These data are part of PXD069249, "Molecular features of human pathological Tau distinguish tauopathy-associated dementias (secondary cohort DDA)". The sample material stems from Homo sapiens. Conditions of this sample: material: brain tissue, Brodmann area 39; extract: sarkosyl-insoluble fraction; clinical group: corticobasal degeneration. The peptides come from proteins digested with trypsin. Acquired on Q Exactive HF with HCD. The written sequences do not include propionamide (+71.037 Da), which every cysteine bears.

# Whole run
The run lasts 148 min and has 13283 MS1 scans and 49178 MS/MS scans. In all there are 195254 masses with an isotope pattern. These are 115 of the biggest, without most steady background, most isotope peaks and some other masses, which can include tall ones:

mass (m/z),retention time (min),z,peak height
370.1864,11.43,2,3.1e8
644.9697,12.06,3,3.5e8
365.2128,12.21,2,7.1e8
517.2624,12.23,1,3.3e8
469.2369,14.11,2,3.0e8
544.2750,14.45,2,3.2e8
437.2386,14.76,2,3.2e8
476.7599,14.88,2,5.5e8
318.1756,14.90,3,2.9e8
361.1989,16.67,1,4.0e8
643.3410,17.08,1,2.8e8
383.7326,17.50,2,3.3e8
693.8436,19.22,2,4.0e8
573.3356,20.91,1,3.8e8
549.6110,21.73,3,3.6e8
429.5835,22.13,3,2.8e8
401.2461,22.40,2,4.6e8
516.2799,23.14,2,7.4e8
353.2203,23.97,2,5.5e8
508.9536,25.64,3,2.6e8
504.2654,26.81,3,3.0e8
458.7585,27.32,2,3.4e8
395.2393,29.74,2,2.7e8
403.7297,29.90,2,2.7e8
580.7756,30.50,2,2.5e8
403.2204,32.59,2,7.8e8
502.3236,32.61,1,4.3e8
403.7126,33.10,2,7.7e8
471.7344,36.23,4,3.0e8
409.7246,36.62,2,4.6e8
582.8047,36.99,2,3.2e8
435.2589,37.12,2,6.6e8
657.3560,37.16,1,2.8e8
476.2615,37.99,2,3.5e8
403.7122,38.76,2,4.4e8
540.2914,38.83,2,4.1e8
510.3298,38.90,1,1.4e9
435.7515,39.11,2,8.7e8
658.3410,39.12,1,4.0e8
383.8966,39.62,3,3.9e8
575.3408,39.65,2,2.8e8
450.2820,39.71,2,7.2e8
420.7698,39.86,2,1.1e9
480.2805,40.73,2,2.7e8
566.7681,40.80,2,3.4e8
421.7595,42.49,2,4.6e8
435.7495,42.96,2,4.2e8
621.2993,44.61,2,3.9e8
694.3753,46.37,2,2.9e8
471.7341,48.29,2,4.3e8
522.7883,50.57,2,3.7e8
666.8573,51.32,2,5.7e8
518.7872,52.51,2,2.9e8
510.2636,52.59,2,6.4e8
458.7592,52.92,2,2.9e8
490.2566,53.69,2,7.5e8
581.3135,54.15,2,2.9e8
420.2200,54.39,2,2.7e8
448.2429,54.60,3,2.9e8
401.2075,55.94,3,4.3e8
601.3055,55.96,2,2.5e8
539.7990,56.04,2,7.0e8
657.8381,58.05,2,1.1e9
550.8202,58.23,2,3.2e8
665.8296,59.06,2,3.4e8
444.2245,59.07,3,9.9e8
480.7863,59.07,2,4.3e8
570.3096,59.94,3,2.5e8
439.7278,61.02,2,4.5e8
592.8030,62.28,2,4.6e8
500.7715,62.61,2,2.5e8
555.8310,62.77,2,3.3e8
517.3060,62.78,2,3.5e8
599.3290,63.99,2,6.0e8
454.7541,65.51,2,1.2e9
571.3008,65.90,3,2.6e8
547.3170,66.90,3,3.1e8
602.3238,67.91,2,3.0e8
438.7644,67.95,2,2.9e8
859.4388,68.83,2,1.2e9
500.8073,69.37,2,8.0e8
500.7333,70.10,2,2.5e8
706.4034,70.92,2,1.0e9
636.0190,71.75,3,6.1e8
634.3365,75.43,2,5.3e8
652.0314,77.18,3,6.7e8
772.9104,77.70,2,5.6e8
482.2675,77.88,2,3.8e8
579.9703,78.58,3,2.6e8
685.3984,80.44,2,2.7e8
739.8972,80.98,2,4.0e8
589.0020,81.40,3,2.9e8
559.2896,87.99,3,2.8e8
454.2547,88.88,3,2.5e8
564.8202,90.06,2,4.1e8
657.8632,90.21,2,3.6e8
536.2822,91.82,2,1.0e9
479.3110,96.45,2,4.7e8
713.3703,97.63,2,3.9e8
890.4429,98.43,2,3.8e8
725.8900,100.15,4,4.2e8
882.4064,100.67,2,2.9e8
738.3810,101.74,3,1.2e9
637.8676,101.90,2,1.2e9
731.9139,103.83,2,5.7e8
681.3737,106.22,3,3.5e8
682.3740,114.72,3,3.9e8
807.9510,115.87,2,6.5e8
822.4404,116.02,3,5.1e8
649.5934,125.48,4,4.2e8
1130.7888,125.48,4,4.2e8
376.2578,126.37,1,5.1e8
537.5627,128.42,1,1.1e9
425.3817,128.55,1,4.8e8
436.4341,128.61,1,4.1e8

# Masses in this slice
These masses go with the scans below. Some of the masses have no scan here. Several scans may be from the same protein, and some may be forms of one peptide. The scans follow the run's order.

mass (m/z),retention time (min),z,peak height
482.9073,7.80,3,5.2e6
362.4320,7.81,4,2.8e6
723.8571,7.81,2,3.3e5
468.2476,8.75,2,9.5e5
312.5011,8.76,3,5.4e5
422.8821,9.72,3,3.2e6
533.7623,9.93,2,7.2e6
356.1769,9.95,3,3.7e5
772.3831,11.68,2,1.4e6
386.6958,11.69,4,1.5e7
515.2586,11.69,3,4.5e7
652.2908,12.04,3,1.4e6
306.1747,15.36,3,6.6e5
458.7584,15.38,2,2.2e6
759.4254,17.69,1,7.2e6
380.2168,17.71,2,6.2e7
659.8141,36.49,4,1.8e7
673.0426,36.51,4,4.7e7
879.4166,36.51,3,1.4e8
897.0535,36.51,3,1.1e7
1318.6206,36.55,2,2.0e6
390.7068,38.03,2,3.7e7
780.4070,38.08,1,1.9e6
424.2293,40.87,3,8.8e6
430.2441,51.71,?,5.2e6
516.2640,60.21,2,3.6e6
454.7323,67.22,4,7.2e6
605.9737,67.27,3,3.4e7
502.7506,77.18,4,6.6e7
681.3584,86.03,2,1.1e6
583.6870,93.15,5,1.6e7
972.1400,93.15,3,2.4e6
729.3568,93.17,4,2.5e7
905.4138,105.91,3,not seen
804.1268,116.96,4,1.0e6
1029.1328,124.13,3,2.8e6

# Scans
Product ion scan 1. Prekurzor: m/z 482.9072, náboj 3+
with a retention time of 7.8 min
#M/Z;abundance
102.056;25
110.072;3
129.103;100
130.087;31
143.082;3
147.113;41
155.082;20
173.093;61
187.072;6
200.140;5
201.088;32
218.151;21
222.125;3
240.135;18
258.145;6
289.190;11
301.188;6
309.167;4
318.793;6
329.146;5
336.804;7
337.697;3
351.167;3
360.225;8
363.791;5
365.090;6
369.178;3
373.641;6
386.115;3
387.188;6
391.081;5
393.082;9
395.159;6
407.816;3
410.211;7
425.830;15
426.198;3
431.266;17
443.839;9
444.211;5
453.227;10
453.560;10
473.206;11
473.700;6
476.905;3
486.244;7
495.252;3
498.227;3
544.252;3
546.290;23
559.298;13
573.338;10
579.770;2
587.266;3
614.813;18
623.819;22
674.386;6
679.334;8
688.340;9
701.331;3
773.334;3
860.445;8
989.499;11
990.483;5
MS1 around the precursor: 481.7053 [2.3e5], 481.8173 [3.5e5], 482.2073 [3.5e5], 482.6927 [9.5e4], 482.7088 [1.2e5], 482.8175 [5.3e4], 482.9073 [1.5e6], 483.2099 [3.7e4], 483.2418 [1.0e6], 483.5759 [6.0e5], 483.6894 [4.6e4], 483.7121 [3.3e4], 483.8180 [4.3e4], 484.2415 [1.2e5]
What it could be:
- AEEKEGEKDAAAAK, 99%
Matched peaks: {"102.056": "imm(E)", "129.103": "y_1-H2O", "130.087": "y_1-NH3", "143.082": "AA internal", "147.113": "y_1", "173.093": "a_2", "187.072": "EG internal", "200.140": "y_2-H2O", "201.088": "b_2", "218.151": "y_2", "240.135": "EK-H2O internal", "258.145": "EK internal", "289.190": "y_3", "329.146": "DAAA internal", "337.697": "y_7^2", "360.225": "y_4", "369.178": "EEK-H2O internal", "387.188": "EEK internal", "431.266": "y_5", "444.211": "EKEG internal", "476.905": "precursor-H2O^3", "486.244": "y_10-H2O^2", "495.252": "y_10^2", "544.252": "b_10^2", "546.290": "y_6", "559.298": "y_11^2", "579.770": "b_11^2", "587.266": "b_5", "614.813": "y_12-H2O^2", "623.819": "y_12^2", "674.386": "y_7", "679.334": "y_13-H2O^2", "688.340": "y_13^2", "773.334": "b_7", "860.445": "y_9", "989.499": "y_10"}

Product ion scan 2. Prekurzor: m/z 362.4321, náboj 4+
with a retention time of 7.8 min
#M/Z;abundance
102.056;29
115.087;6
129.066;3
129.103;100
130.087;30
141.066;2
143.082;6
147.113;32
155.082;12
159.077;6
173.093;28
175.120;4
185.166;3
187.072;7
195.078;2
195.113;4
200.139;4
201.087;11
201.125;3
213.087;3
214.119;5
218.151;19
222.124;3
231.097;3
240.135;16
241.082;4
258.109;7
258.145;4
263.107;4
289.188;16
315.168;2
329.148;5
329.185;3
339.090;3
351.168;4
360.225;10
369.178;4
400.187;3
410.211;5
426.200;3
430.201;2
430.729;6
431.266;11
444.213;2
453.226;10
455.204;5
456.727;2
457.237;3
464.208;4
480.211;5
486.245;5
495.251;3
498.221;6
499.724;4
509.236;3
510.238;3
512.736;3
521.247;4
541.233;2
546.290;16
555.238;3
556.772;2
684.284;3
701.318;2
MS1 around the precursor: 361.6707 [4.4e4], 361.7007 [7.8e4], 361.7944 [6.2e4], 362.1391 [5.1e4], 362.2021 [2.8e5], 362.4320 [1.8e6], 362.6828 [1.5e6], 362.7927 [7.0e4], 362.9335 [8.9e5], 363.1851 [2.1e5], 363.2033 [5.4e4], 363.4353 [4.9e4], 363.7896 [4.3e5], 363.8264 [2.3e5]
Same neutral mass as scan 1, at another charge and at about the same time. Recurring here: scan 1's b_2, y_1, y_2, y_3, y_4, y_5, y_6 and y_10^2.
What it could be:
- AEEKEGEKDAAAAK, 99%
Matched peaks: {"102.056": "imm(E)", "129.103": "y_1-H2O", "130.087": "y_1-NH3", "147.113": "y_1", "173.093": "a_2", "200.139": "y_2-H2O", "201.087": "b_2", "201.125": "y_2-NH3", "214.119": "AAA internal", "218.151": "y_2", "258.109": "DAA internal", "289.188": "y_3", "315.168": "KEG internal", "329.148": "DAAA internal", "329.185": "y_7-NH3^2", "360.225": "y_4", "430.729": "y_9^2", "431.266": "y_5", "444.213": "EKEG internal", "486.245": "y_10-H2O^2", "495.251": "y_10^2", "499.724": "b_9-H2O^2", "546.290": "y_6"}

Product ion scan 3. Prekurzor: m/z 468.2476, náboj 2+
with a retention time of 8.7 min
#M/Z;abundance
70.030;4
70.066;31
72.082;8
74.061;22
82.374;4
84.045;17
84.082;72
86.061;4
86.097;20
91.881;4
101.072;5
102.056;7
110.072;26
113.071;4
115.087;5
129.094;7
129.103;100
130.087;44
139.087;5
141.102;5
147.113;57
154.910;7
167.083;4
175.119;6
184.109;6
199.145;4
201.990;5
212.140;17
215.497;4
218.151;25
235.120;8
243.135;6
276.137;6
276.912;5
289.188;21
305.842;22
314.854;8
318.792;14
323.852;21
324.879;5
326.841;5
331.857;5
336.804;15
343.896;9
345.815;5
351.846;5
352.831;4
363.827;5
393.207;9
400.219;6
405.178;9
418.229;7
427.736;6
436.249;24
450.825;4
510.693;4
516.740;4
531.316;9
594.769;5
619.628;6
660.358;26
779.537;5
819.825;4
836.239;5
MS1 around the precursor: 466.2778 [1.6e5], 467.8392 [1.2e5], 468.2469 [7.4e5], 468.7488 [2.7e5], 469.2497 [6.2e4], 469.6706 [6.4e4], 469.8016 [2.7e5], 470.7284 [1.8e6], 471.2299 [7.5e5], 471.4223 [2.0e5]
What it could be:
- M(+15.99)KELEAAK, 99%
Matched peaks: {"84.045": "imm(E-H2O)", "84.082": "imm(K-NH3)", "86.097": "imm(L/I)", "102.056": "imm(E)", "129.103": "y_1-H2O", "130.087": "y_1-NH3", "147.113": "y_1", "212.140": "b_2-CH4SO", "218.151": "y_2", "276.137": "b_2", "289.188": "y_3", "400.219": "y_4-H2O", "405.178": "b_3", "418.229": "y_4", "436.249": "precursor-CH4SO^2", "531.316": "y_5", "660.358": "y_6"}

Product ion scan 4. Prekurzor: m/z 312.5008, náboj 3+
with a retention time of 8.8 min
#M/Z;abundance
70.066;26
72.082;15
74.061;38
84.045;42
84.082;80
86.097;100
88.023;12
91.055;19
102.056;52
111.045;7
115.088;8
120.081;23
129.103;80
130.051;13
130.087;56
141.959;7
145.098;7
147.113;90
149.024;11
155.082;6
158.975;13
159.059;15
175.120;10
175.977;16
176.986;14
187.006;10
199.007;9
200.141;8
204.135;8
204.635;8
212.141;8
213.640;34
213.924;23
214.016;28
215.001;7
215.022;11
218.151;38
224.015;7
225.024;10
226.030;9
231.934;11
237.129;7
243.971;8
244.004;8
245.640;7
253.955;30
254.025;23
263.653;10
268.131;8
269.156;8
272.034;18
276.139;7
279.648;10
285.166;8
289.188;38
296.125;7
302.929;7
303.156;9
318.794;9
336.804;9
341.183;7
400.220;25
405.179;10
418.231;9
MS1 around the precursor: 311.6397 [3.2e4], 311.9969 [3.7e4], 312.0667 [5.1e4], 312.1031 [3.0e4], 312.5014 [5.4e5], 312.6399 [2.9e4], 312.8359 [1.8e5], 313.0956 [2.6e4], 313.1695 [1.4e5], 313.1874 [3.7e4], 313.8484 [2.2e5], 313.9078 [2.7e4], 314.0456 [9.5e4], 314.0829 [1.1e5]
Same neutral mass as scan 3, in a different charge state and at about the same time. Shared peaks include that scan's b_2, b_3, y_1, y_2, y_3 and y_4.
What it could be:
- M(+15.99)KELEAAK, 99%
Matched peaks: {"74.061": "y_1^2", "84.045": "imm(E-H2O)", "84.082": "imm(K-NH3)", "86.097": "imm(L/I)", "102.056": "imm(E)", "129.103": "y_1-H2O", "130.087": "y_1-NH3", "145.098": "y_3^2", "147.113": "y_1", "200.141": "y_2-H2O", "212.141": "b_2-CH4SO", "218.151": "y_2", "276.139": "b_2", "289.188": "y_3", "341.183": "b_3-CH4SO", "400.220": "y_4-H2O", "405.179": "b_3", "418.231": "y_4"}

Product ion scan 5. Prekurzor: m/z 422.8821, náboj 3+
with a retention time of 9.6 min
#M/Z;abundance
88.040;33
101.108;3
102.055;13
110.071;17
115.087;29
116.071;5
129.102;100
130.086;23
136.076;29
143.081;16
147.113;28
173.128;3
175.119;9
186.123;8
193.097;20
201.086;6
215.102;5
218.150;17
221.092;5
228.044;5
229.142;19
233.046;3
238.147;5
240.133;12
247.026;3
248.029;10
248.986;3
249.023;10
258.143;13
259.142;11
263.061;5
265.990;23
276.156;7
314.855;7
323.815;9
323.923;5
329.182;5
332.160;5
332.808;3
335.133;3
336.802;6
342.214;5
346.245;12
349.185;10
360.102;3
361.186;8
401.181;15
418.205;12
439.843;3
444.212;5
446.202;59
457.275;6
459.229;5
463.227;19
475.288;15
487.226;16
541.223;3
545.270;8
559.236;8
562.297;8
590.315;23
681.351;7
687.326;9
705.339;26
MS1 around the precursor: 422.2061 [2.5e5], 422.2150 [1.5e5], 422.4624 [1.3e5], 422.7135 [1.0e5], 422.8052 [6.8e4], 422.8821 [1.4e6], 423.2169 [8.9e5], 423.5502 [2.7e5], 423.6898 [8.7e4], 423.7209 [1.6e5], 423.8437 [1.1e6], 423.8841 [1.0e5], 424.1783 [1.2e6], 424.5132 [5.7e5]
What it could be:
- KGYNVN(+0.98)DEKAK, 99%
Matched peaks: {"88.040": "imm(D)", "101.108": "a_1", "102.055": "imm(E)", "129.102": "y_1-H2O", "130.086": "y_1-NH3", "136.076": "imm(Y)", "147.113": "y_1", "186.123": "b_2", "193.097": "GY-CO internal", "215.102": "VN(+0.98) internal", "218.150": "y_2", "221.092": "GY internal", "229.142": "y_4-H2O^2", "238.147": "y_4^2", "240.133": "EK-H2O internal", "258.143": "EK internal", "329.182": "EKA internal", "332.160": "b_3-NH3", "335.133": "GYN internal", "346.245": "y_3", "349.185": "b_3", "360.102": "N(+0.98)DE internal", "444.212": "DEKA internal", "446.202": "b_4-NH3", "457.275": "y_4-H2O", "463.227": "b_4", "475.288": "y_4", "545.270": "b_5-NH3", "562.297": "b_5", "590.315": "y_5", "687.326": "y_6-H2O", "705.339": "y_6"}

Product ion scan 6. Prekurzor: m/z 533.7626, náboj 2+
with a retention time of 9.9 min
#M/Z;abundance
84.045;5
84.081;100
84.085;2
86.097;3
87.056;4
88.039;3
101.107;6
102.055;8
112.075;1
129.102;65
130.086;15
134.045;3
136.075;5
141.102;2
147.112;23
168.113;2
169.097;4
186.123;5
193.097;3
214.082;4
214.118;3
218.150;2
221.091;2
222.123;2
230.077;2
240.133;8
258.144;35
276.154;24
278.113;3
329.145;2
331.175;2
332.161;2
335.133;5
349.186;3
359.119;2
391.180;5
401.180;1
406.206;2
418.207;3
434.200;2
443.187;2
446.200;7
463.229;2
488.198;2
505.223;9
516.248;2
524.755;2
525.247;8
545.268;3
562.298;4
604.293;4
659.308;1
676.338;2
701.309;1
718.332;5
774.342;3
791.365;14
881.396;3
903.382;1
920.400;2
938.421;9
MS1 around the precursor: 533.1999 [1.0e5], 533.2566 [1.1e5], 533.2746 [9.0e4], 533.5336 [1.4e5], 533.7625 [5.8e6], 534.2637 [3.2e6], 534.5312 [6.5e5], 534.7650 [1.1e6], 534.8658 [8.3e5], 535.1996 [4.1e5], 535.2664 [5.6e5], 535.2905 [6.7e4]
Relative to scan 5, the neutral mass is about 200.11 Da lighter. Recurring here: scan 5's b_2, b_3, b_4, b_5 and y_1. Moved by the same mass: scan 5's y_6 to 505.223 (y_4 here).
What it could be:
- KGYNVNDEK, 99%
Matched peaks: {"84.045": "imm(E-H2O)", "84.081": "imm(K-NH3)", "87.056": "imm(N)", "88.039": "imm(D)", "101.107": "a_1", "102.055": "imm(E)", "129.102": "y_1-H2O", "130.086": "y_1-NH3", "136.075": "imm(Y)", "147.112": "y_1", "168.113": "b_2-H2O", "169.097": "b_2-NH3", "186.123": "b_2", "193.097": "GY-CO internal", "214.118": "NV internal", "221.091": "GY internal", "230.077": "ND internal", "258.144": "y_2-H2O", "276.154": "y_2", "278.113": "YN internal", "329.145": "VND internal", "331.175": "b_3-H2O", "332.161": "b_3-NH3", "335.133": "GYN internal", "349.186": "b_3", "359.119": "NDE internal", "391.180": "y_3", "434.200": "GYNV internal", "443.187": "NVND internal", "446.200": "b_4-NH3", "463.229": "b_4", "488.198": "y_4-NH3", "505.223": "y_4", "524.755": "precursor-H2O^2", "525.247": "precursor-NH3^2", "545.268": "b_5-NH3", "562.298": "b_5", "604.293": "y_5", "659.308": "b_6-NH3", "676.338": "b_6", "701.309": "y_6-NH3", "718.332": "y_6", "774.342": "b_7-NH3", "791.365": "b_7", "881.396": "y_7", "903.382": "b_8-NH3", "920.400": "b_8", "938.421": "y_8"}

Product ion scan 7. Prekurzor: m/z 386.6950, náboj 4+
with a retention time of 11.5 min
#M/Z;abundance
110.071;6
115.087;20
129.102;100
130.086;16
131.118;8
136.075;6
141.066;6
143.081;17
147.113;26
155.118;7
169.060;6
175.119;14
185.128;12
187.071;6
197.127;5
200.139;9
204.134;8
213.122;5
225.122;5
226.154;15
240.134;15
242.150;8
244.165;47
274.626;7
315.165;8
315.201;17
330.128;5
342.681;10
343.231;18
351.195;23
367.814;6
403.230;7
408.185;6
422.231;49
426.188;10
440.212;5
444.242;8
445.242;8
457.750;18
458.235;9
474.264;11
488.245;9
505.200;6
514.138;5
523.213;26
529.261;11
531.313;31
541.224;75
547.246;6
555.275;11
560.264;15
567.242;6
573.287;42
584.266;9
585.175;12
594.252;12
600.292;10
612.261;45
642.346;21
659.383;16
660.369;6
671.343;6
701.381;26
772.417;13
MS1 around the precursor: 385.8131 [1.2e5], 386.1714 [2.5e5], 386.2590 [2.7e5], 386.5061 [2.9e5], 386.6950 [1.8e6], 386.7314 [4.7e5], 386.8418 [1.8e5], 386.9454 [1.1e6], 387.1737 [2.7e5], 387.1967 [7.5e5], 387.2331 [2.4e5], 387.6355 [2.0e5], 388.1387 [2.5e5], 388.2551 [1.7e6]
What it could be:
- EGEKDAAAAKEEAPK, 99%
Matched peaks: {"115.087": "AA-CO internal", "129.102": "y_1-H2O", "130.086": "y_1-NH3", "143.081": "AA internal", "147.113": "y_1", "169.060": "b_2-H2O", "187.071": "b_2", "200.139": "AK internal", "226.154": "y_2-H2O", "244.165": "y_2", "315.165": "GEK internal", "315.201": "y_3", "330.128": "EEA internal", "342.681": "y_6-NH3^2", "351.195": "y_6^2", "422.231": "y_8^2", "444.242": "y_4", "457.750": "y_9^2", "541.224": "b_5-H2O", "555.275": "y_5-H2O", "573.287": "y_5", "612.261": "b_6-H2O", "701.381": "y_6", "772.417": "y_7"}

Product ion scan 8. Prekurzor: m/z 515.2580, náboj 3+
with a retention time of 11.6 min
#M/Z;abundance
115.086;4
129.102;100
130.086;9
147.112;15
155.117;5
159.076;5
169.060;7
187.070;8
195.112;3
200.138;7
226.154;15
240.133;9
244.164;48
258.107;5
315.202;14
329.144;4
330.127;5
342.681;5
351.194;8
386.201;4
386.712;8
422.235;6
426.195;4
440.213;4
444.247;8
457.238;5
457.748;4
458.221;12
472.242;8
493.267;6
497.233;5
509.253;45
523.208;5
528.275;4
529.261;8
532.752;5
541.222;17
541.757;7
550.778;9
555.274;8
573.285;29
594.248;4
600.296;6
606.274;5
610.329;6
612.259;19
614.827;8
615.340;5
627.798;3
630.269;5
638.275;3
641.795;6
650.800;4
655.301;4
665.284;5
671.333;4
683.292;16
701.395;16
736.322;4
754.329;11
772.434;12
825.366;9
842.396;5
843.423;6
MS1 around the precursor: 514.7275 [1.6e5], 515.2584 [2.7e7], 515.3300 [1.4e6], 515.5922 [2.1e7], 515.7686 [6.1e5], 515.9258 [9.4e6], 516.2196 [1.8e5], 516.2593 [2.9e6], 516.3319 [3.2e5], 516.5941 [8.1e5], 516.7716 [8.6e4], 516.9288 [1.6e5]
Same neutral mass as scan 7, in a different charge state and at about the same time. The peaks in common include scan 7's y_1, y_2, y_3, y_4, y_5, y_6^2, y_8^2 and y_9^2.
What it could be:
- EGEKDAAAAKEEAPK, 99%
Matched peaks: {"129.102": "y_1-H2O", "130.086": "y_1-NH3", "147.112": "y_1", "159.076": "a_2", "169.060": "b_2-H2O", "187.070": "b_2", "200.138": "AK internal", "226.154": "y_2-H2O", "244.164": "y_2", "258.107": "DAA internal", "315.202": "y_3", "329.144": "DAAA internal", "330.127": "EEA internal", "342.681": "y_6-NH3^2", "351.194": "y_6^2", "386.201": "KDAA internal", "386.712": "y_7^2", "422.235": "y_8^2", "426.195": "b_4-H2O", "444.247": "y_4", "457.748": "y_9^2", "458.221": "AKEE internal", "472.242": "y_14^3", "493.267": "y_10^2", "509.253": "precursor-H2O^3", "541.222": "b_5-H2O", "541.757": "b_11-H2O^2", "550.778": "y_11^2", "555.274": "y_5-H2O", "573.285": "y_5", "606.274": "b_12-H2O^2", "612.259": "b_6-H2O", "614.827": "y_12^2", "630.269": "b_6", "641.795": "b_13-H2O^2", "650.800": "b_13^2", "683.292": "b_7-H2O", "754.329": "b_8-H2O", "825.366": "b_9-H2O"}

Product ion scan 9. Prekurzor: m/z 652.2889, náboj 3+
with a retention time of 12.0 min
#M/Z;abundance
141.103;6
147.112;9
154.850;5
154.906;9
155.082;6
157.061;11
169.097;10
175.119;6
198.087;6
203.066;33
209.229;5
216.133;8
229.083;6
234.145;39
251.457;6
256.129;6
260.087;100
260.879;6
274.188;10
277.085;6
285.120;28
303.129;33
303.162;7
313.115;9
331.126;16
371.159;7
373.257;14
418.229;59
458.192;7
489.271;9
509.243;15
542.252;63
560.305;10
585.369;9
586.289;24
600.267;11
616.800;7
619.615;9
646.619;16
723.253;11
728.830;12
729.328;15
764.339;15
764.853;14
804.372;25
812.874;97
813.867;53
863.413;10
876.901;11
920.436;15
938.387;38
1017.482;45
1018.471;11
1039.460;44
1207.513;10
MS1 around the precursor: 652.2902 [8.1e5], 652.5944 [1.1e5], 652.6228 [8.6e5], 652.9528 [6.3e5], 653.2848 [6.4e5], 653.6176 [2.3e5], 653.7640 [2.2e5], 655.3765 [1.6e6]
What it could be:
- SDGAPASDSKPGSSEAAPSSK with a sodium ion in place of a proton (+21.982 Da); the site is not settled, 90%
Matched peaks: {"141.103": "AP-CO internal", "147.112": "y_1", "155.082": "PG internal", "169.097": "AP internal", "203.066": "b_2", "216.133": "y_2-H2O", "234.145": "y_2", "256.129": "PAS internal", "260.087": "b_3", "303.129": "a_4", "303.162": "y_3-H2O", "313.115": "b_4-H2O", "331.126": "b_4", "418.229": "y_4", "489.271": "y_5", "509.243": "y_11^2", "560.305": "y_6", "616.800": "y_13^2", "646.619": "precursor-NH3^3", "723.253": "b_8", "728.830": "y_15^2", "729.328": "y_15^2 13C", "764.339": "y_16^2", "804.372": "y_17-NH3^2", "812.874": "y_17^2", "863.413": "y_9", "876.901": "y_19^2", "920.436": "y_10", "938.387": "b_10", "1017.482": "y_11"}

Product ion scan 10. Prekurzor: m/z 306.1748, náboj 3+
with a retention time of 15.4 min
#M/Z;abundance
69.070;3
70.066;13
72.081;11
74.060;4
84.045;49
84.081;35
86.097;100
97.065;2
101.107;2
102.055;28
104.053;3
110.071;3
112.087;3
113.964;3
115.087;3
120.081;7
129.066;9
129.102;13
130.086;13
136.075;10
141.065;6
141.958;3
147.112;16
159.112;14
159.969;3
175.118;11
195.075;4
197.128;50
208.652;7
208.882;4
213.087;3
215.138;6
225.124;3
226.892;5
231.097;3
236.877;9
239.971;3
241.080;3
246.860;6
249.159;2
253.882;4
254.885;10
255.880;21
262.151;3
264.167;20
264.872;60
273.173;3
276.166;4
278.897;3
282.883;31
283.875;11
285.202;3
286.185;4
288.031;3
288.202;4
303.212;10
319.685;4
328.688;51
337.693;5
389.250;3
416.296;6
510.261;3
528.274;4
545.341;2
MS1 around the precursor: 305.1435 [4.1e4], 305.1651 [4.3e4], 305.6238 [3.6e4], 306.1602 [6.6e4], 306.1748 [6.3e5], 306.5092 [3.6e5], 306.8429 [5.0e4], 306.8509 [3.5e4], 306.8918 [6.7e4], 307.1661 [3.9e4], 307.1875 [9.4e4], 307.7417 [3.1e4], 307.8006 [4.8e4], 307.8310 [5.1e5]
What it could be:
- ELEEIRK, 95%
Matched peaks: {"74.060": "y_1^2", "84.045": "imm(E-H2O)", "84.081": "imm(K-NH3)", "86.097": "imm(L/I)", "101.107": "imm(K)", "102.055": "a_1", "112.087": "imm(R-NH3)", "129.102": "y_1-H2O", "130.086": "y_1-NH3", "147.112": "y_1", "208.652": "y_3^2", "215.138": "a_2", "225.124": "b_2-H2O", "264.167": "y_4-H2O^2", "273.173": "y_4^2", "285.202": "y_2-H2O", "286.185": "y_2-NH3", "303.212": "y_2", "328.688": "y_5-H2O^2", "337.693": "y_5^2", "416.296": "y_3", "528.274": "EEIR internal", "545.341": "y_4"}

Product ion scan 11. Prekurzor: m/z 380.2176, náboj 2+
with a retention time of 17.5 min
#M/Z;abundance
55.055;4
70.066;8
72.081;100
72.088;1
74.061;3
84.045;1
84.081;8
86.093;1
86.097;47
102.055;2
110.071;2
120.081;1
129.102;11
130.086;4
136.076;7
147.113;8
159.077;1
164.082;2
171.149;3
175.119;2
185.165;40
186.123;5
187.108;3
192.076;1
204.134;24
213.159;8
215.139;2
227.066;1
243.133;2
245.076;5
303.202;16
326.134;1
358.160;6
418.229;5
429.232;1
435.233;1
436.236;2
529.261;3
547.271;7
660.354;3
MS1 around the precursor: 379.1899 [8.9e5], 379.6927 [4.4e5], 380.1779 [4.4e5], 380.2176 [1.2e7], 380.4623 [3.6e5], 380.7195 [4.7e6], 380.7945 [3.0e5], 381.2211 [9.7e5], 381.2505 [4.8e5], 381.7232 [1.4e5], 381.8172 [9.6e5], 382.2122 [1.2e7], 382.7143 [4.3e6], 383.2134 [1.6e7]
What it could be:
- VLEDVGK, 99%
Matched peaks: {"72.081": "imm(V)", "84.045": "imm(E-H2O)", "84.081": "imm(K-NH3)", "86.097": "imm(L/I)", "102.055": "imm(E)", "129.102": "y_1-H2O", "130.086": "y_1-NH3", "147.113": "y_1", "185.165": "a_2", "186.123": "y_2-H2O", "187.108": "y_2-NH3", "204.134": "y_2", "213.159": "b_2", "215.139": "LE-CO internal", "227.066": "ED-H2O internal", "243.133": "LE internal", "245.076": "ED internal", "303.202": "y_3", "358.160": "LED internal", "418.229": "y_4", "529.261": "y_5-H2O", "547.271": "y_5", "660.354": "y_6"}

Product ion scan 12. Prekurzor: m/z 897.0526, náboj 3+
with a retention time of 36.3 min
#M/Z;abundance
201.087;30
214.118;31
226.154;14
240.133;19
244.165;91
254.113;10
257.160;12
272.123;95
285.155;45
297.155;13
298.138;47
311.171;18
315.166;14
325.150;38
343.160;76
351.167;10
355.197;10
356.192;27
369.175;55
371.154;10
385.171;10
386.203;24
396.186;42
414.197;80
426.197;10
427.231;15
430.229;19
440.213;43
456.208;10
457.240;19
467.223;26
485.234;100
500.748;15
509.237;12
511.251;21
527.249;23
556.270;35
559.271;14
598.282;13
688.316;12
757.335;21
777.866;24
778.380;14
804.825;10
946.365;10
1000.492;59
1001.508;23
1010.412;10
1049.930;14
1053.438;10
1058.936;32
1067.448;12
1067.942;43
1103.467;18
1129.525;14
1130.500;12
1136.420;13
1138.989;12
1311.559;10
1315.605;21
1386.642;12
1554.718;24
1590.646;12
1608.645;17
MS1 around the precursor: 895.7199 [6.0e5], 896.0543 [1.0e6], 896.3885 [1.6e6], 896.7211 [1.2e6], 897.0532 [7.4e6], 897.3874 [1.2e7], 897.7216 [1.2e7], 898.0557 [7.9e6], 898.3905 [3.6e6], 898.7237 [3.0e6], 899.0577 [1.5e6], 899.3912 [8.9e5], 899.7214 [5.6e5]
What it could be:
- AAEAAAAPAESAAPAAGEEPSKEEGEPK + an iron(III) ion in place of three protons (+52.911 Da) (site open), 90%
Matched peaks: {"201.087": "AE internal", "214.118": "AAA internal", "226.154": "y_2-H2O", "240.133": "AAP internal", "244.165": "y_2", "254.113": "b_3-H2O", "272.123": "b_3", "285.155": "AAAA internal", "297.155": "PAAG internal", "311.171": "AAAP internal", "315.166": "a_4", "325.150": "b_4-H2O", "343.160": "b_4", "355.197": "y_3-H2O", "386.203": "a_5", "396.186": "b_5-H2O", "414.197": "b_5", "426.197": "PAAGE internal", "430.229": "y_4", "457.240": "a_6", "467.223": "b_6-H2O", "485.234": "b_6", "500.748": "y_9^2", "556.270": "b_7", "559.271": "y_5", "688.316": "y_6", "777.866": "y_15^2", "1000.492": "y_9", "1058.936": "y_21-NH3^2", "1067.448": "y_21^2", "1129.525": "y_10", "1315.605": "y_12", "1386.642": "y_13", "1554.718": "y_15"}

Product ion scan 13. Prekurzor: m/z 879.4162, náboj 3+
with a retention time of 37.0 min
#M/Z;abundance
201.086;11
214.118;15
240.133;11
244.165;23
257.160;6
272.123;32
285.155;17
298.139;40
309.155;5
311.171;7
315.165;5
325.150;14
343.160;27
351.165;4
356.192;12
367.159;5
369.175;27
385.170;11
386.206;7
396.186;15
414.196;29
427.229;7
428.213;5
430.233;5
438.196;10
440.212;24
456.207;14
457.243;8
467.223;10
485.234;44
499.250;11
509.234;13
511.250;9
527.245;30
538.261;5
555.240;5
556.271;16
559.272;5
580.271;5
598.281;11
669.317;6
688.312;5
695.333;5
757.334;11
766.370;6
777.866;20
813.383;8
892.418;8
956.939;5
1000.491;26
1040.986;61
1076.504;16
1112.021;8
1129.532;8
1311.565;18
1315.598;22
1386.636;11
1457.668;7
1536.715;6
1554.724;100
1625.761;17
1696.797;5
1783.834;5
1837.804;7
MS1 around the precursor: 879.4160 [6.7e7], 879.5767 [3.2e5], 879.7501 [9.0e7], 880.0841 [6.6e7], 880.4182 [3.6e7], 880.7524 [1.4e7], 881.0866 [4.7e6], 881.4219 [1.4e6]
Compared with scan 12, the neutral mass is about 52.91 Da lighter. Shared peaks include that scan's y_5, y_6, y_9, y_10, y_12, y_13, y_15 and y_15^2. Moved by the same mass, divided by the ion's charge: scan 12's y_21^2 to 1040.986.
What it could be:
- AAEAAAAPAESAAPAAGEEPSKEEGEPK, 99%
Matched peaks: {"201.086": "AE internal", "214.118": "AAA internal", "240.133": "AAP internal", "244.165": "y_2", "272.123": "b_3", "285.155": "AAAA internal", "298.139": "PAE internal", "311.171": "AAAP internal", "315.165": "a_4", "325.150": "b_4-H2O", "343.160": "b_4", "369.175": "APAE internal", "385.170": "PAES internal", "396.186": "b_5-H2O", "414.196": "b_5", "430.233": "y_4", "456.207": "PAESA internal", "457.243": "a_6", "467.223": "b_6-H2O", "485.234": "b_6", "527.245": "PAESAA internal", "538.261": "b_7-H2O", "555.240": "PAAGEE internal", "556.271": "b_7", "559.272": "y_5", "688.312": "y_6", "777.866": "y_15^2", "813.383": "y_16^2", "892.418": "y_18^2", "956.939": "y_19^2", "1000.491": "y_9", "1040.986": "y_21^2", "1076.504": "y_22^2", "1112.021": "y_23^2", "1129.532": "y_10", "1315.598": "y_12", "1386.636": "y_13", "1457.668": "y_14", "1536.715": "y_15-H2O", "1554.724": "y_15", "1625.761": "y_16", "1696.797": "y_17", "1783.834": "y_18"}

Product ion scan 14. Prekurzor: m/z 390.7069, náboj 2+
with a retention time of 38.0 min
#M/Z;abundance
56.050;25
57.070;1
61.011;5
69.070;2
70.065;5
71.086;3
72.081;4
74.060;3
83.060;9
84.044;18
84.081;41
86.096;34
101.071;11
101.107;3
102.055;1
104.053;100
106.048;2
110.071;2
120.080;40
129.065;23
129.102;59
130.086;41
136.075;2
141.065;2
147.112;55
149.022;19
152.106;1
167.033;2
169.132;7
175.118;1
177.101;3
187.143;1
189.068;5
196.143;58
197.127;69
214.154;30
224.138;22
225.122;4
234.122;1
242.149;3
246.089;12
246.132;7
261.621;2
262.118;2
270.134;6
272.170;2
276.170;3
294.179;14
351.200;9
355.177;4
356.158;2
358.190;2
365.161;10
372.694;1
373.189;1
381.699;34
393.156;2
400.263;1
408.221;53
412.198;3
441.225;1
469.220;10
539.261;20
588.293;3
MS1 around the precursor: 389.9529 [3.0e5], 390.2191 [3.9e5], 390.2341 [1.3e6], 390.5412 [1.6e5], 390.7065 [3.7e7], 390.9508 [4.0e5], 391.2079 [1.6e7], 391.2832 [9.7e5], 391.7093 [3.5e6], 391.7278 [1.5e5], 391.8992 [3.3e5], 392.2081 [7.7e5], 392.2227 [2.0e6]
What it could be:
- QIMGGFK, 99%
Matched peaks: {"84.044": "imm(Q-NH3)", "84.081": "imm(K-NH3)", "86.096": "imm(L/I)", "101.071": "a_1", "101.107": "imm(K)", "104.053": "imm(M)", "120.080": "imm(F)", "129.102": "y_1-H2O", "130.086": "y_1-NH3", "147.112": "y_1", "189.068": "MG internal", "214.154": "a_2", "224.138": "b_2-H2O", "225.122": "b_2-NH3", "242.149": "b_2", "246.089": "MGG internal", "261.621": "y_5-NH3^2", "262.118": "GGF internal", "270.134": "y_5^2", "276.170": "y_2-H2O", "294.179": "y_2", "351.200": "y_3", "355.177": "b_3-H2O", "356.158": "b_3-NH3", "373.189": "b_3", "381.699": "precursor-H2O^2", "393.156": "MGGF internal", "408.221": "y_4", "412.198": "b_4-H2O", "469.220": "b_5-H2O", "539.261": "y_5"}

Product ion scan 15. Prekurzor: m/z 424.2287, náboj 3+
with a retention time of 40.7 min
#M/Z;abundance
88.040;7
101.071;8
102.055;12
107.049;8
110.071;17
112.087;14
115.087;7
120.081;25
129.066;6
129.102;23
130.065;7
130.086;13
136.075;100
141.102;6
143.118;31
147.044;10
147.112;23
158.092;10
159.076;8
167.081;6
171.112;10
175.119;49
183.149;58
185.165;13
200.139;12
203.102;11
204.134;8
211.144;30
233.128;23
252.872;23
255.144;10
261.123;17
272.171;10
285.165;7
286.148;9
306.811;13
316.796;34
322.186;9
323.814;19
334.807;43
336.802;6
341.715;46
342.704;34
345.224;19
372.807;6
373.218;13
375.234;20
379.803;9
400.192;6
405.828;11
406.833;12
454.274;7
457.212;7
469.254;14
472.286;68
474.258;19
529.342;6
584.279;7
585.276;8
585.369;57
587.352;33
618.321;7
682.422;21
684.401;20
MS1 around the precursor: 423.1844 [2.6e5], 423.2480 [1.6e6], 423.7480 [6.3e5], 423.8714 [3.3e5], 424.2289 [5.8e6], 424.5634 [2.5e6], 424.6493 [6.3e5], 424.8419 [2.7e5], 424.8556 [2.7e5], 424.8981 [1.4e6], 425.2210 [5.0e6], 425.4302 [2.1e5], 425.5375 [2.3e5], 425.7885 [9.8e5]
What it could be:
- TDAWLPVAELR, 35%
Matched peaks: {"88.040": "imm(D)", "102.055": "imm(E)", "112.087": "imm(R-NH3)", "158.092": "y_1-NH3", "175.119": "y_1", "342.704": "y_6^2", "587.352": "y_5", "684.401": "y_6"}

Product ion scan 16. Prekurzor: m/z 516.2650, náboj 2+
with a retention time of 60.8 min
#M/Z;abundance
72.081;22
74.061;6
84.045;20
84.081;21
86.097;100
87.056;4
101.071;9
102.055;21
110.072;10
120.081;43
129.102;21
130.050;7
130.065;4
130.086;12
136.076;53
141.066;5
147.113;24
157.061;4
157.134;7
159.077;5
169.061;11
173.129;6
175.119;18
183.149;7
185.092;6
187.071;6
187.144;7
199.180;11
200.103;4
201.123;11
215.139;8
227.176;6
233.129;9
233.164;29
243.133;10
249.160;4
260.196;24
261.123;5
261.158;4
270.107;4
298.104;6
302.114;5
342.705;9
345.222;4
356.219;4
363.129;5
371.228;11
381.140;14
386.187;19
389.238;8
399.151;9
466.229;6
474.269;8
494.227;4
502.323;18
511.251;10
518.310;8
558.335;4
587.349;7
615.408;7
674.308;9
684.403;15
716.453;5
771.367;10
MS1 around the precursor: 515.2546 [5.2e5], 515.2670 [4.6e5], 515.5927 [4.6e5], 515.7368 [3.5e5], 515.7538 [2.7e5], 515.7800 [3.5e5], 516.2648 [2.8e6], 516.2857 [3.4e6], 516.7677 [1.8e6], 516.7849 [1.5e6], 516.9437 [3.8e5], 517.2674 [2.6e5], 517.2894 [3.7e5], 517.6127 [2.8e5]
What it could be:
- LFPYSNYK, 95%
Matched peaks: {"84.081": "imm(K-NH3)", "86.097": "imm(L/I)", "87.056": "imm(N)", "120.081": "imm(F)", "129.102": "y_1-H2O", "130.086": "y_1-NH3", "136.076": "imm(Y)", "147.113": "y_1", "233.129": "PY-CO internal", "233.164": "a_2", "261.123": "PY internal", "261.158": "b_2", "386.187": "y_6^2", "494.227": "y_4-NH3", "511.251": "y_4", "674.308": "y_5", "771.367": "y_6"}
Likely interfering peptide: EGETIIELK (2+, m/z 516.28): b_2 187.071, y_2 260.196, y_3 389.238, y_4 502.323, y_5 615.408, y_6 716.453

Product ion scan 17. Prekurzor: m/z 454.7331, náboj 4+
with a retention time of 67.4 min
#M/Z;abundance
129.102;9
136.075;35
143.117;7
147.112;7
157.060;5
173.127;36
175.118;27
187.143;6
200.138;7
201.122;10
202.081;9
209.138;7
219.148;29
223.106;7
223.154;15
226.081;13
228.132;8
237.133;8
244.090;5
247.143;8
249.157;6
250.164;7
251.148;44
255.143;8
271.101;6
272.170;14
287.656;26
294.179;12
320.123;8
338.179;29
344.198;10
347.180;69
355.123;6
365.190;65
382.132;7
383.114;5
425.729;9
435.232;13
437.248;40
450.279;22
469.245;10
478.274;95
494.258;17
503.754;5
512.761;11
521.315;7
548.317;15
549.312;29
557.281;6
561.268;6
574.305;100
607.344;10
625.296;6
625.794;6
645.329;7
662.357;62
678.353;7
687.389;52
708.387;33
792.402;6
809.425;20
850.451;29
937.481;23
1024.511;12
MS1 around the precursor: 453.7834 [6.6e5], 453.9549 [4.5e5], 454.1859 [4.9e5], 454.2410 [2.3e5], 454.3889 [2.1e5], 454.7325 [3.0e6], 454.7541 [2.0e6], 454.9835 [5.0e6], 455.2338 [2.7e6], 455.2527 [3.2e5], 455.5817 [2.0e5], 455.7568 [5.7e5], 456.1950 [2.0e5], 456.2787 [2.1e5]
What it could be:
- HLNLAENSSYIHVYR, 99%
Matched peaks: {"136.075": "imm(Y)", "175.118": "y_1", "200.138": "LN-CO internal", "202.081": "NS internal", "209.138": "HV-CO internal", "223.154": "a_2", "226.081": "EN-H2O internal", "228.132": "LN internal", "237.133": "HV internal", "244.090": "EN internal", "251.148": "b_2", "287.656": "y_4^2", "338.179": "y_2", "344.198": "y_5^2", "347.180": "b_3-H2O", "365.190": "b_3", "425.729": "y_6^2", "437.248": "y_3", "450.279": "a_4", "469.245": "y_7^2", "478.274": "b_4", "503.754": "y_8-H2O^2", "512.761": "y_8^2", "521.315": "a_5", "549.312": "b_5", "557.281": "y_4-NH3", "561.268": "y_9-NH3^2", "574.305": "y_4", "625.296": "y_10-H2O^2", "625.794": "y_10-NH3^2", "678.353": "b_6", "687.389": "y_5", "792.402": "b_7", "850.451": "y_6", "937.481": "y_7", "1024.511": "y_8"}
Likely interfering peptide: VFNLYPR (2+, m/z 454.75): b_2 247.143, y_2 272.170, y_3 435.232, y_4 548.317, y_5 662.357, y_6 809.425

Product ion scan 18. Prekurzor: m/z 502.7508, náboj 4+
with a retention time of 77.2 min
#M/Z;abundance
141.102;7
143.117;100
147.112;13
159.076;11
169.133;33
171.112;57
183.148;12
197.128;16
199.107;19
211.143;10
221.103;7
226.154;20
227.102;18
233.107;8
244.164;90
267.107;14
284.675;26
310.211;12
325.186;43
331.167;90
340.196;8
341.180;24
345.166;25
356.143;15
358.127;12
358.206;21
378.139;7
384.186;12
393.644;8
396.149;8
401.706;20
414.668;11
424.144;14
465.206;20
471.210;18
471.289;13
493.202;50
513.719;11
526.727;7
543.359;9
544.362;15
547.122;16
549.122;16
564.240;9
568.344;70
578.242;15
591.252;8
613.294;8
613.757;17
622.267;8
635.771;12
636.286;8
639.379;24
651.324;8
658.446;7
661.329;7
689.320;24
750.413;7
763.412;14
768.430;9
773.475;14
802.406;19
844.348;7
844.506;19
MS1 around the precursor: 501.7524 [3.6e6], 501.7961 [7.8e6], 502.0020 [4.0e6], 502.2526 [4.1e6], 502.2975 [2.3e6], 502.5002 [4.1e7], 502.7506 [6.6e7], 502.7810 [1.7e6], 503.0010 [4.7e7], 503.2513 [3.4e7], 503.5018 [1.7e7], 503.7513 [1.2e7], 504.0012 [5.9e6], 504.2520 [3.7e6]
What it could be:
- GIIWGEDTLMEYLENPK, 90%
Matched peaks: {"143.117": "a_2", "147.112": "y_1", "171.112": "b_2", "226.154": "y_2-H2O", "244.164": "y_2", "340.196": "y_3-H2O", "341.180": "y_3-NH3", "358.206": "y_3"}

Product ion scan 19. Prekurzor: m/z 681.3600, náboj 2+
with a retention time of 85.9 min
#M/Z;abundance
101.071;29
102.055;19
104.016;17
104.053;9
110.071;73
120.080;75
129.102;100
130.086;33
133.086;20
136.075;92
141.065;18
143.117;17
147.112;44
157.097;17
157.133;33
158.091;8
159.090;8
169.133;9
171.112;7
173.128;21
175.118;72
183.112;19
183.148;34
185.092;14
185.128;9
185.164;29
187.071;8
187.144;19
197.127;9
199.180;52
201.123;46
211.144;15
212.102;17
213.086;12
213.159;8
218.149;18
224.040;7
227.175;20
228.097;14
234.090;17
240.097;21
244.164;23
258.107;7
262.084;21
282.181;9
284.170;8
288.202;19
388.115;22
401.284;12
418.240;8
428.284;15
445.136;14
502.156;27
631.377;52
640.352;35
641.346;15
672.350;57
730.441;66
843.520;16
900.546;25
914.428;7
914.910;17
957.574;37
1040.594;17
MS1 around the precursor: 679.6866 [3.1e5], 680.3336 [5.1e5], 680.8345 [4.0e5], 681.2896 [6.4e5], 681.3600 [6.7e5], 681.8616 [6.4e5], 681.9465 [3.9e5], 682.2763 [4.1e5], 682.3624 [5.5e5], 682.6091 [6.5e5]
What it could be:
- QEM(+15.99)GGIVTELIR, 99%
Matched peaks: {"101.071": "a_1", "102.055": "imm(E)", "104.053": "imm(M)", "158.091": "y_1-NH3", "175.118": "y_1", "240.097": "b_2-H2O", "258.107": "b_2", "262.084": "M(+15.99)GG internal", "288.202": "y_2", "388.115": "b_3-NH3", "401.284": "y_3", "445.136": "b_4-NH3", "502.156": "b_5-NH3", "631.377": "y_5", "672.350": "precursor-H2O^2", "730.441": "y_6", "843.520": "y_7", "900.546": "y_8", "957.574": "y_9"}

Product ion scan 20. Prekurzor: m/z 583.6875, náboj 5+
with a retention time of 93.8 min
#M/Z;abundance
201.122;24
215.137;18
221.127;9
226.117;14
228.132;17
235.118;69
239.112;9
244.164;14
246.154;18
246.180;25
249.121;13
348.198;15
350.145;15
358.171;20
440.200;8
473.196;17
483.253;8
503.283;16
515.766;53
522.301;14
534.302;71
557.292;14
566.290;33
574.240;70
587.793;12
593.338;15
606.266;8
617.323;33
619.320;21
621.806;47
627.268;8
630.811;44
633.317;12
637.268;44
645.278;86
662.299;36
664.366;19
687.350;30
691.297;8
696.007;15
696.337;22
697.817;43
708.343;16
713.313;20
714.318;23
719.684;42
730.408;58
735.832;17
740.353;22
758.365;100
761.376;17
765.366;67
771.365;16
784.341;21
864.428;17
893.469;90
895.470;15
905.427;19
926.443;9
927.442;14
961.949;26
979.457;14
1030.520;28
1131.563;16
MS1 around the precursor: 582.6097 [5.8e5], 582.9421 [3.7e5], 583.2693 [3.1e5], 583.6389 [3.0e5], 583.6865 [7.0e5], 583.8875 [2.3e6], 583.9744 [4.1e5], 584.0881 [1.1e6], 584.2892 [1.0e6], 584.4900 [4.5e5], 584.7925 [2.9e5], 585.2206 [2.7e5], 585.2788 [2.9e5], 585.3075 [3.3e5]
What it could be:
- LATDKNDPHLCDFIETHYLNEQVK, 99%
Matched peaks: {"228.132": "LN internal", "235.118": "PH internal", "239.112": "TH internal", "246.180": "y_2", "348.198": "PHL internal", "350.145": "DPH internal", "358.171": "DKN internal", "473.196": "DKND internal", "503.283": "y_4", "515.766": "y_8^2", "557.292": "y_9-H2O^2", "566.290": "y_9^2", "617.323": "y_5", "621.806": "y_10-H2O^2", "630.811": "y_10^2", "637.268": "PHLCD internal", "687.350": "y_11^2", "697.817": "b_12^2", "719.684": "y_17^3", "730.408": "y_6", "740.353": "b_7-H2O", "758.365": "b_7", "771.365": "b_13^2", "784.341": "PHLCDF internal", "893.469": "y_7", "905.427": "y_14^2", "961.949": "y_15^2", "1030.520": "y_8", "1131.563": "y_9"}

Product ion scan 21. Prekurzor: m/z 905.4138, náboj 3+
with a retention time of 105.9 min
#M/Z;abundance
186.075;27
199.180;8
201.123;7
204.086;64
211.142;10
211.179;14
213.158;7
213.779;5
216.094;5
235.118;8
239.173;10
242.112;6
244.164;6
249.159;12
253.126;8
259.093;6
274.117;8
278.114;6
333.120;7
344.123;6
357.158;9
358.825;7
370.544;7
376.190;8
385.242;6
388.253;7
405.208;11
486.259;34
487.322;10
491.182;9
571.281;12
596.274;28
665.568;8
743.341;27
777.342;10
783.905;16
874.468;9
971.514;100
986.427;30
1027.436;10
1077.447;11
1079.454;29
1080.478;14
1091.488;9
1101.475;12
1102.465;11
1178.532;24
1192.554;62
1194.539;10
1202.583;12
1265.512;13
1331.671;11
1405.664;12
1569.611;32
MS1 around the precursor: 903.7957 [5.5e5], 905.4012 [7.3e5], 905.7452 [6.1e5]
What it could be:
- MTEEPLMCAYCVTEPGAGSDVAGIK, 90%
Matched peaks: {"244.164": "y_5^2", "344.123": "b_3-H2O", "388.253": "y_4", "486.259": "y_11^2", "487.322": "y_5", "491.182": "b_4", "874.468": "y_10", "971.514": "y_11", "1077.447": "b_9"}

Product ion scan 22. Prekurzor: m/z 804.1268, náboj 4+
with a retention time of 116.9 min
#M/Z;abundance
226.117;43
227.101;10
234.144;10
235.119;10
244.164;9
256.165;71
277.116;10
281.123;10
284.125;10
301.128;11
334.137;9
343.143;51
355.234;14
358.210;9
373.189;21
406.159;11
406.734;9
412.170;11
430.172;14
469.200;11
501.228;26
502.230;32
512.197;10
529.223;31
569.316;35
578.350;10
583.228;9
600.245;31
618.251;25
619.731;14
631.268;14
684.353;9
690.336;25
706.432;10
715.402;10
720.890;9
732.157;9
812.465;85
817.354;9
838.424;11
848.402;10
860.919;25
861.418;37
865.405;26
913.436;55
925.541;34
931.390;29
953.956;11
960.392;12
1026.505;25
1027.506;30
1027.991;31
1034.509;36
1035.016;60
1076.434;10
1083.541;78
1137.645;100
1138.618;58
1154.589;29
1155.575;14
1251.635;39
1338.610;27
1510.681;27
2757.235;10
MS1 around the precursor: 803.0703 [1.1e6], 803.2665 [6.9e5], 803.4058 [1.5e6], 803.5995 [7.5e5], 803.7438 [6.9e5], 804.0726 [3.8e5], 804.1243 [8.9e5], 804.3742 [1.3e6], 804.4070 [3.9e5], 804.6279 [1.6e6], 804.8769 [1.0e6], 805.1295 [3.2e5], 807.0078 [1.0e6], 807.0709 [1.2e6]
What it could be:
- STSGPGMPMNWPQFEEWNPDLPHTTTKK, 90%
Matched peaks: {"343.143": "PMN internal", "358.210": "y_6^2", "373.189": "PQF internal", "406.159": "FEE internal", "406.734": "y_7^2", "430.172": "EWN internal", "469.200": "b_6-H2O", "502.230": "PQFE internal", "529.223": "PMNW internal", "569.316": "y_10^2", "578.350": "y_5", "600.245": "b_7-H2O", "618.251": "b_7", "631.268": "PQFEE internal", "715.402": "y_6", "812.465": "y_7", "817.354": "PQFEEW internal", "913.436": "y_15-NH3^2", "925.541": "y_8", "960.392": "b_10", "1034.509": "y_17^2", "1035.016": "y_17^2 13C", "1137.645": "y_10"}

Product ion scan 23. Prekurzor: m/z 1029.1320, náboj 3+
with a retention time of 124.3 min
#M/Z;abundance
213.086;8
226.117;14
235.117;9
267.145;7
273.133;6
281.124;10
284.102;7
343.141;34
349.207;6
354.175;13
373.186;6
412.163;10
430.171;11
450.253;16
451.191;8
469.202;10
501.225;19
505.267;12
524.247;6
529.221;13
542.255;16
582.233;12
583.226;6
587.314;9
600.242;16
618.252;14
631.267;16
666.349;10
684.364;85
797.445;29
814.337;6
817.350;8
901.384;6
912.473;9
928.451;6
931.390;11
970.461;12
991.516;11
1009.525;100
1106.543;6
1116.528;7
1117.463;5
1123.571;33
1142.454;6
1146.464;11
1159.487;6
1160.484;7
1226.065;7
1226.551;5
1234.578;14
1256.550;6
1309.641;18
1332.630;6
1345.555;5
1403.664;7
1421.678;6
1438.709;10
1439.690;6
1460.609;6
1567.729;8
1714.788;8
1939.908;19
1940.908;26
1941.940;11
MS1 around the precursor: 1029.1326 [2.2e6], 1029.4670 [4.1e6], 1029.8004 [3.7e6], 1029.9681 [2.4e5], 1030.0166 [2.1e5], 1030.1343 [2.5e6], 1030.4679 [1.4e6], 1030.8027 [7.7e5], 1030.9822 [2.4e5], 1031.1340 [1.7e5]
Relative to scan 22, the neutral mass is about 128.10 Da lighter. Recurring here: scan 22's b_7. Shifted by that mass, divided by the ion's charge: that scan's y_5 to 450.253 (y_4 here), y_7 to 684.364 (y_6 here), y_8 to 797.445 (y_7 here), y_10 to 1009.525 (y_9 here), y_10^2 to 505.267 (y_9^2 here).
What it could be:
- STSGPGMPMNWPQFEEWNPDLPHTTTK, 99%
Matched peaks: {"213.086": "PD internal", "226.117": "PQ internal", "235.117": "PH internal", "343.141": "PMN internal", "349.207": "y_3", "373.186": "PQF internal", "430.171": "EWN internal", "450.253": "y_4", "469.202": "b_6-H2O", "505.267": "y_9^2", "529.221": "PMNW internal", "587.314": "y_5", "600.242": "b_7-H2O", "618.252": "b_7", "631.267": "PQFEE internal", "666.349": "y_6-H2O", "684.364": "y_6", "797.445": "y_7", "817.350": "PQFEEW internal", "912.473": "y_8", "970.461": "y_16^2", "991.516": "y_9-H2O", "1009.525": "y_9", "1106.543": "y_10-NH3", "1123.571": "y_10", "1146.464": "b_11", "1309.641": "y_11", "1567.729": "y_13", "1714.788": "y_14", "1939.908": "y_16", "1940.908": "y_16 13C"}

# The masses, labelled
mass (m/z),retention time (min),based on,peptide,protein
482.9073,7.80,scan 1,AEEKEGEKDAAAAK,BASP1
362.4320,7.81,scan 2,AEEKEGEKDAAAAK,BASP1
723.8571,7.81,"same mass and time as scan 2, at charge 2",AEEKEGEKDAAAAK,BASP1
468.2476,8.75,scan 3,M(+15.99)KELEAAK,PACSIN1
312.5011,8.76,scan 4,M(+15.99)KELEAAK,PACSIN1
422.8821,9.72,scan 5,KGYNVN(+0.98)DEKAK,BASP1
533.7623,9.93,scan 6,KGYNVNDEK,BASP1
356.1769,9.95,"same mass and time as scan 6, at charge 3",KGYNVNDEK,BASP1
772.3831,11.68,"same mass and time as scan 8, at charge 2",EGEKDAAAAKEEAPK,BASP1
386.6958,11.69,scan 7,EGEKDAAAAKEEAPK,BASP1
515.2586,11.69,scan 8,EGEKDAAAAKEEAPK,BASP1
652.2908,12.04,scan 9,"SDGAPASDSKPGSSEAAPSSK plus a sodium ion in place of a proton (+21.982 Da), site not determined",BASP1
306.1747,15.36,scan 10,ELEEIRK,UBE2L3 (or a close relative)
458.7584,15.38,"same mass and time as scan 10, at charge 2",ELEEIRK,UBE2L3 (or a close relative)
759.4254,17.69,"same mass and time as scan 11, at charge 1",VLEDVGK,PACSIN1
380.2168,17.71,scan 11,VLEDVGK,PACSIN1
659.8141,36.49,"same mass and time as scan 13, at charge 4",AAEAAAAPAESAAPAAGEEPSKEEGEPK,BASP1
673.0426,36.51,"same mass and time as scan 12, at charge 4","AAEAAAAPAESAAPAAGEEPSKEEGEPK plus an iron(III) ion in place of three protons (+52.911 Da), site not determined",BASP1
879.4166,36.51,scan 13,AAEAAAAPAESAAPAAGEEPSKEEGEPK,BASP1
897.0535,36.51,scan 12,AAEAAAAPAESAAPAAGEEPSKEEGEPK with an iron(III) ion in place of three protons (+52.911 Da); the site is not settled,BASP1
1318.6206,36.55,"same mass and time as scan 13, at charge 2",AAEAAAAPAESAAPAAGEEPSKEEGEPK,BASP1
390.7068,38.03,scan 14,QIMGGFK,PACSIN1
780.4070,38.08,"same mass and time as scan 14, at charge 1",QIMGGFK,PACSIN1
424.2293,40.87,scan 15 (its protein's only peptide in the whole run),TDAWLPVAELR (only a guess),"KBTBD13, if the peptide is right (rests on one peptide)"
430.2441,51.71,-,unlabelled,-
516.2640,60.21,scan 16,LFPYSNYK,NFASC
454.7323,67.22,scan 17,HLNLAENSSYIHVYR,PACSIN1
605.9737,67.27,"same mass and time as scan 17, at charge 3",HLNLAENSSYIHVYR,PACSIN1
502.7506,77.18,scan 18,GIIWGEDTLMEYLENPK,CYCS
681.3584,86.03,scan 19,QEM(+15.99)GGIVTELIR,CD82
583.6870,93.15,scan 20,LATDKNDPHLCDFIETHYLNEQVK,FTH1
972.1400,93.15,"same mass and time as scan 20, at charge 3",LATDKNDPHLCDFIETHYLNEQVK,FTH1
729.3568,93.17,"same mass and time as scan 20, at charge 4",LATDKNDPHLCDFIETHYLNEQVK,FTH1
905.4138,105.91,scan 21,MTEEPLMCAYCVTEPGAGSDVAGIK,ACADM
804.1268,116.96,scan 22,STSGPGMPMNWPQFEEWNPDLPHTTTKK,PACSIN1
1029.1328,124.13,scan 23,STSGPGMPMNWPQFEEWNPDLPHTTTK,PACSIN1

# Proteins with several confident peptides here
- Scans 1, 2, 5, 6, 7, 8, 9, 12 and 13: 6 peptides of Brain acid soluble protein 1 (BASP1, P80723). These scans cover residues 10-20, 66-84, 122-149 and 164-184 of its 227 residues.
- Scans 3, 4, 11, 14, 17, 22 and 23: 6 peptides of Protein kinase C and casein kinase substrate in neurons protein 1 (PACSIN1, Q9BY11). These scans cover residues 124-130, 150-157, 212-218, 255-269 and 289-316 of its 444 residues.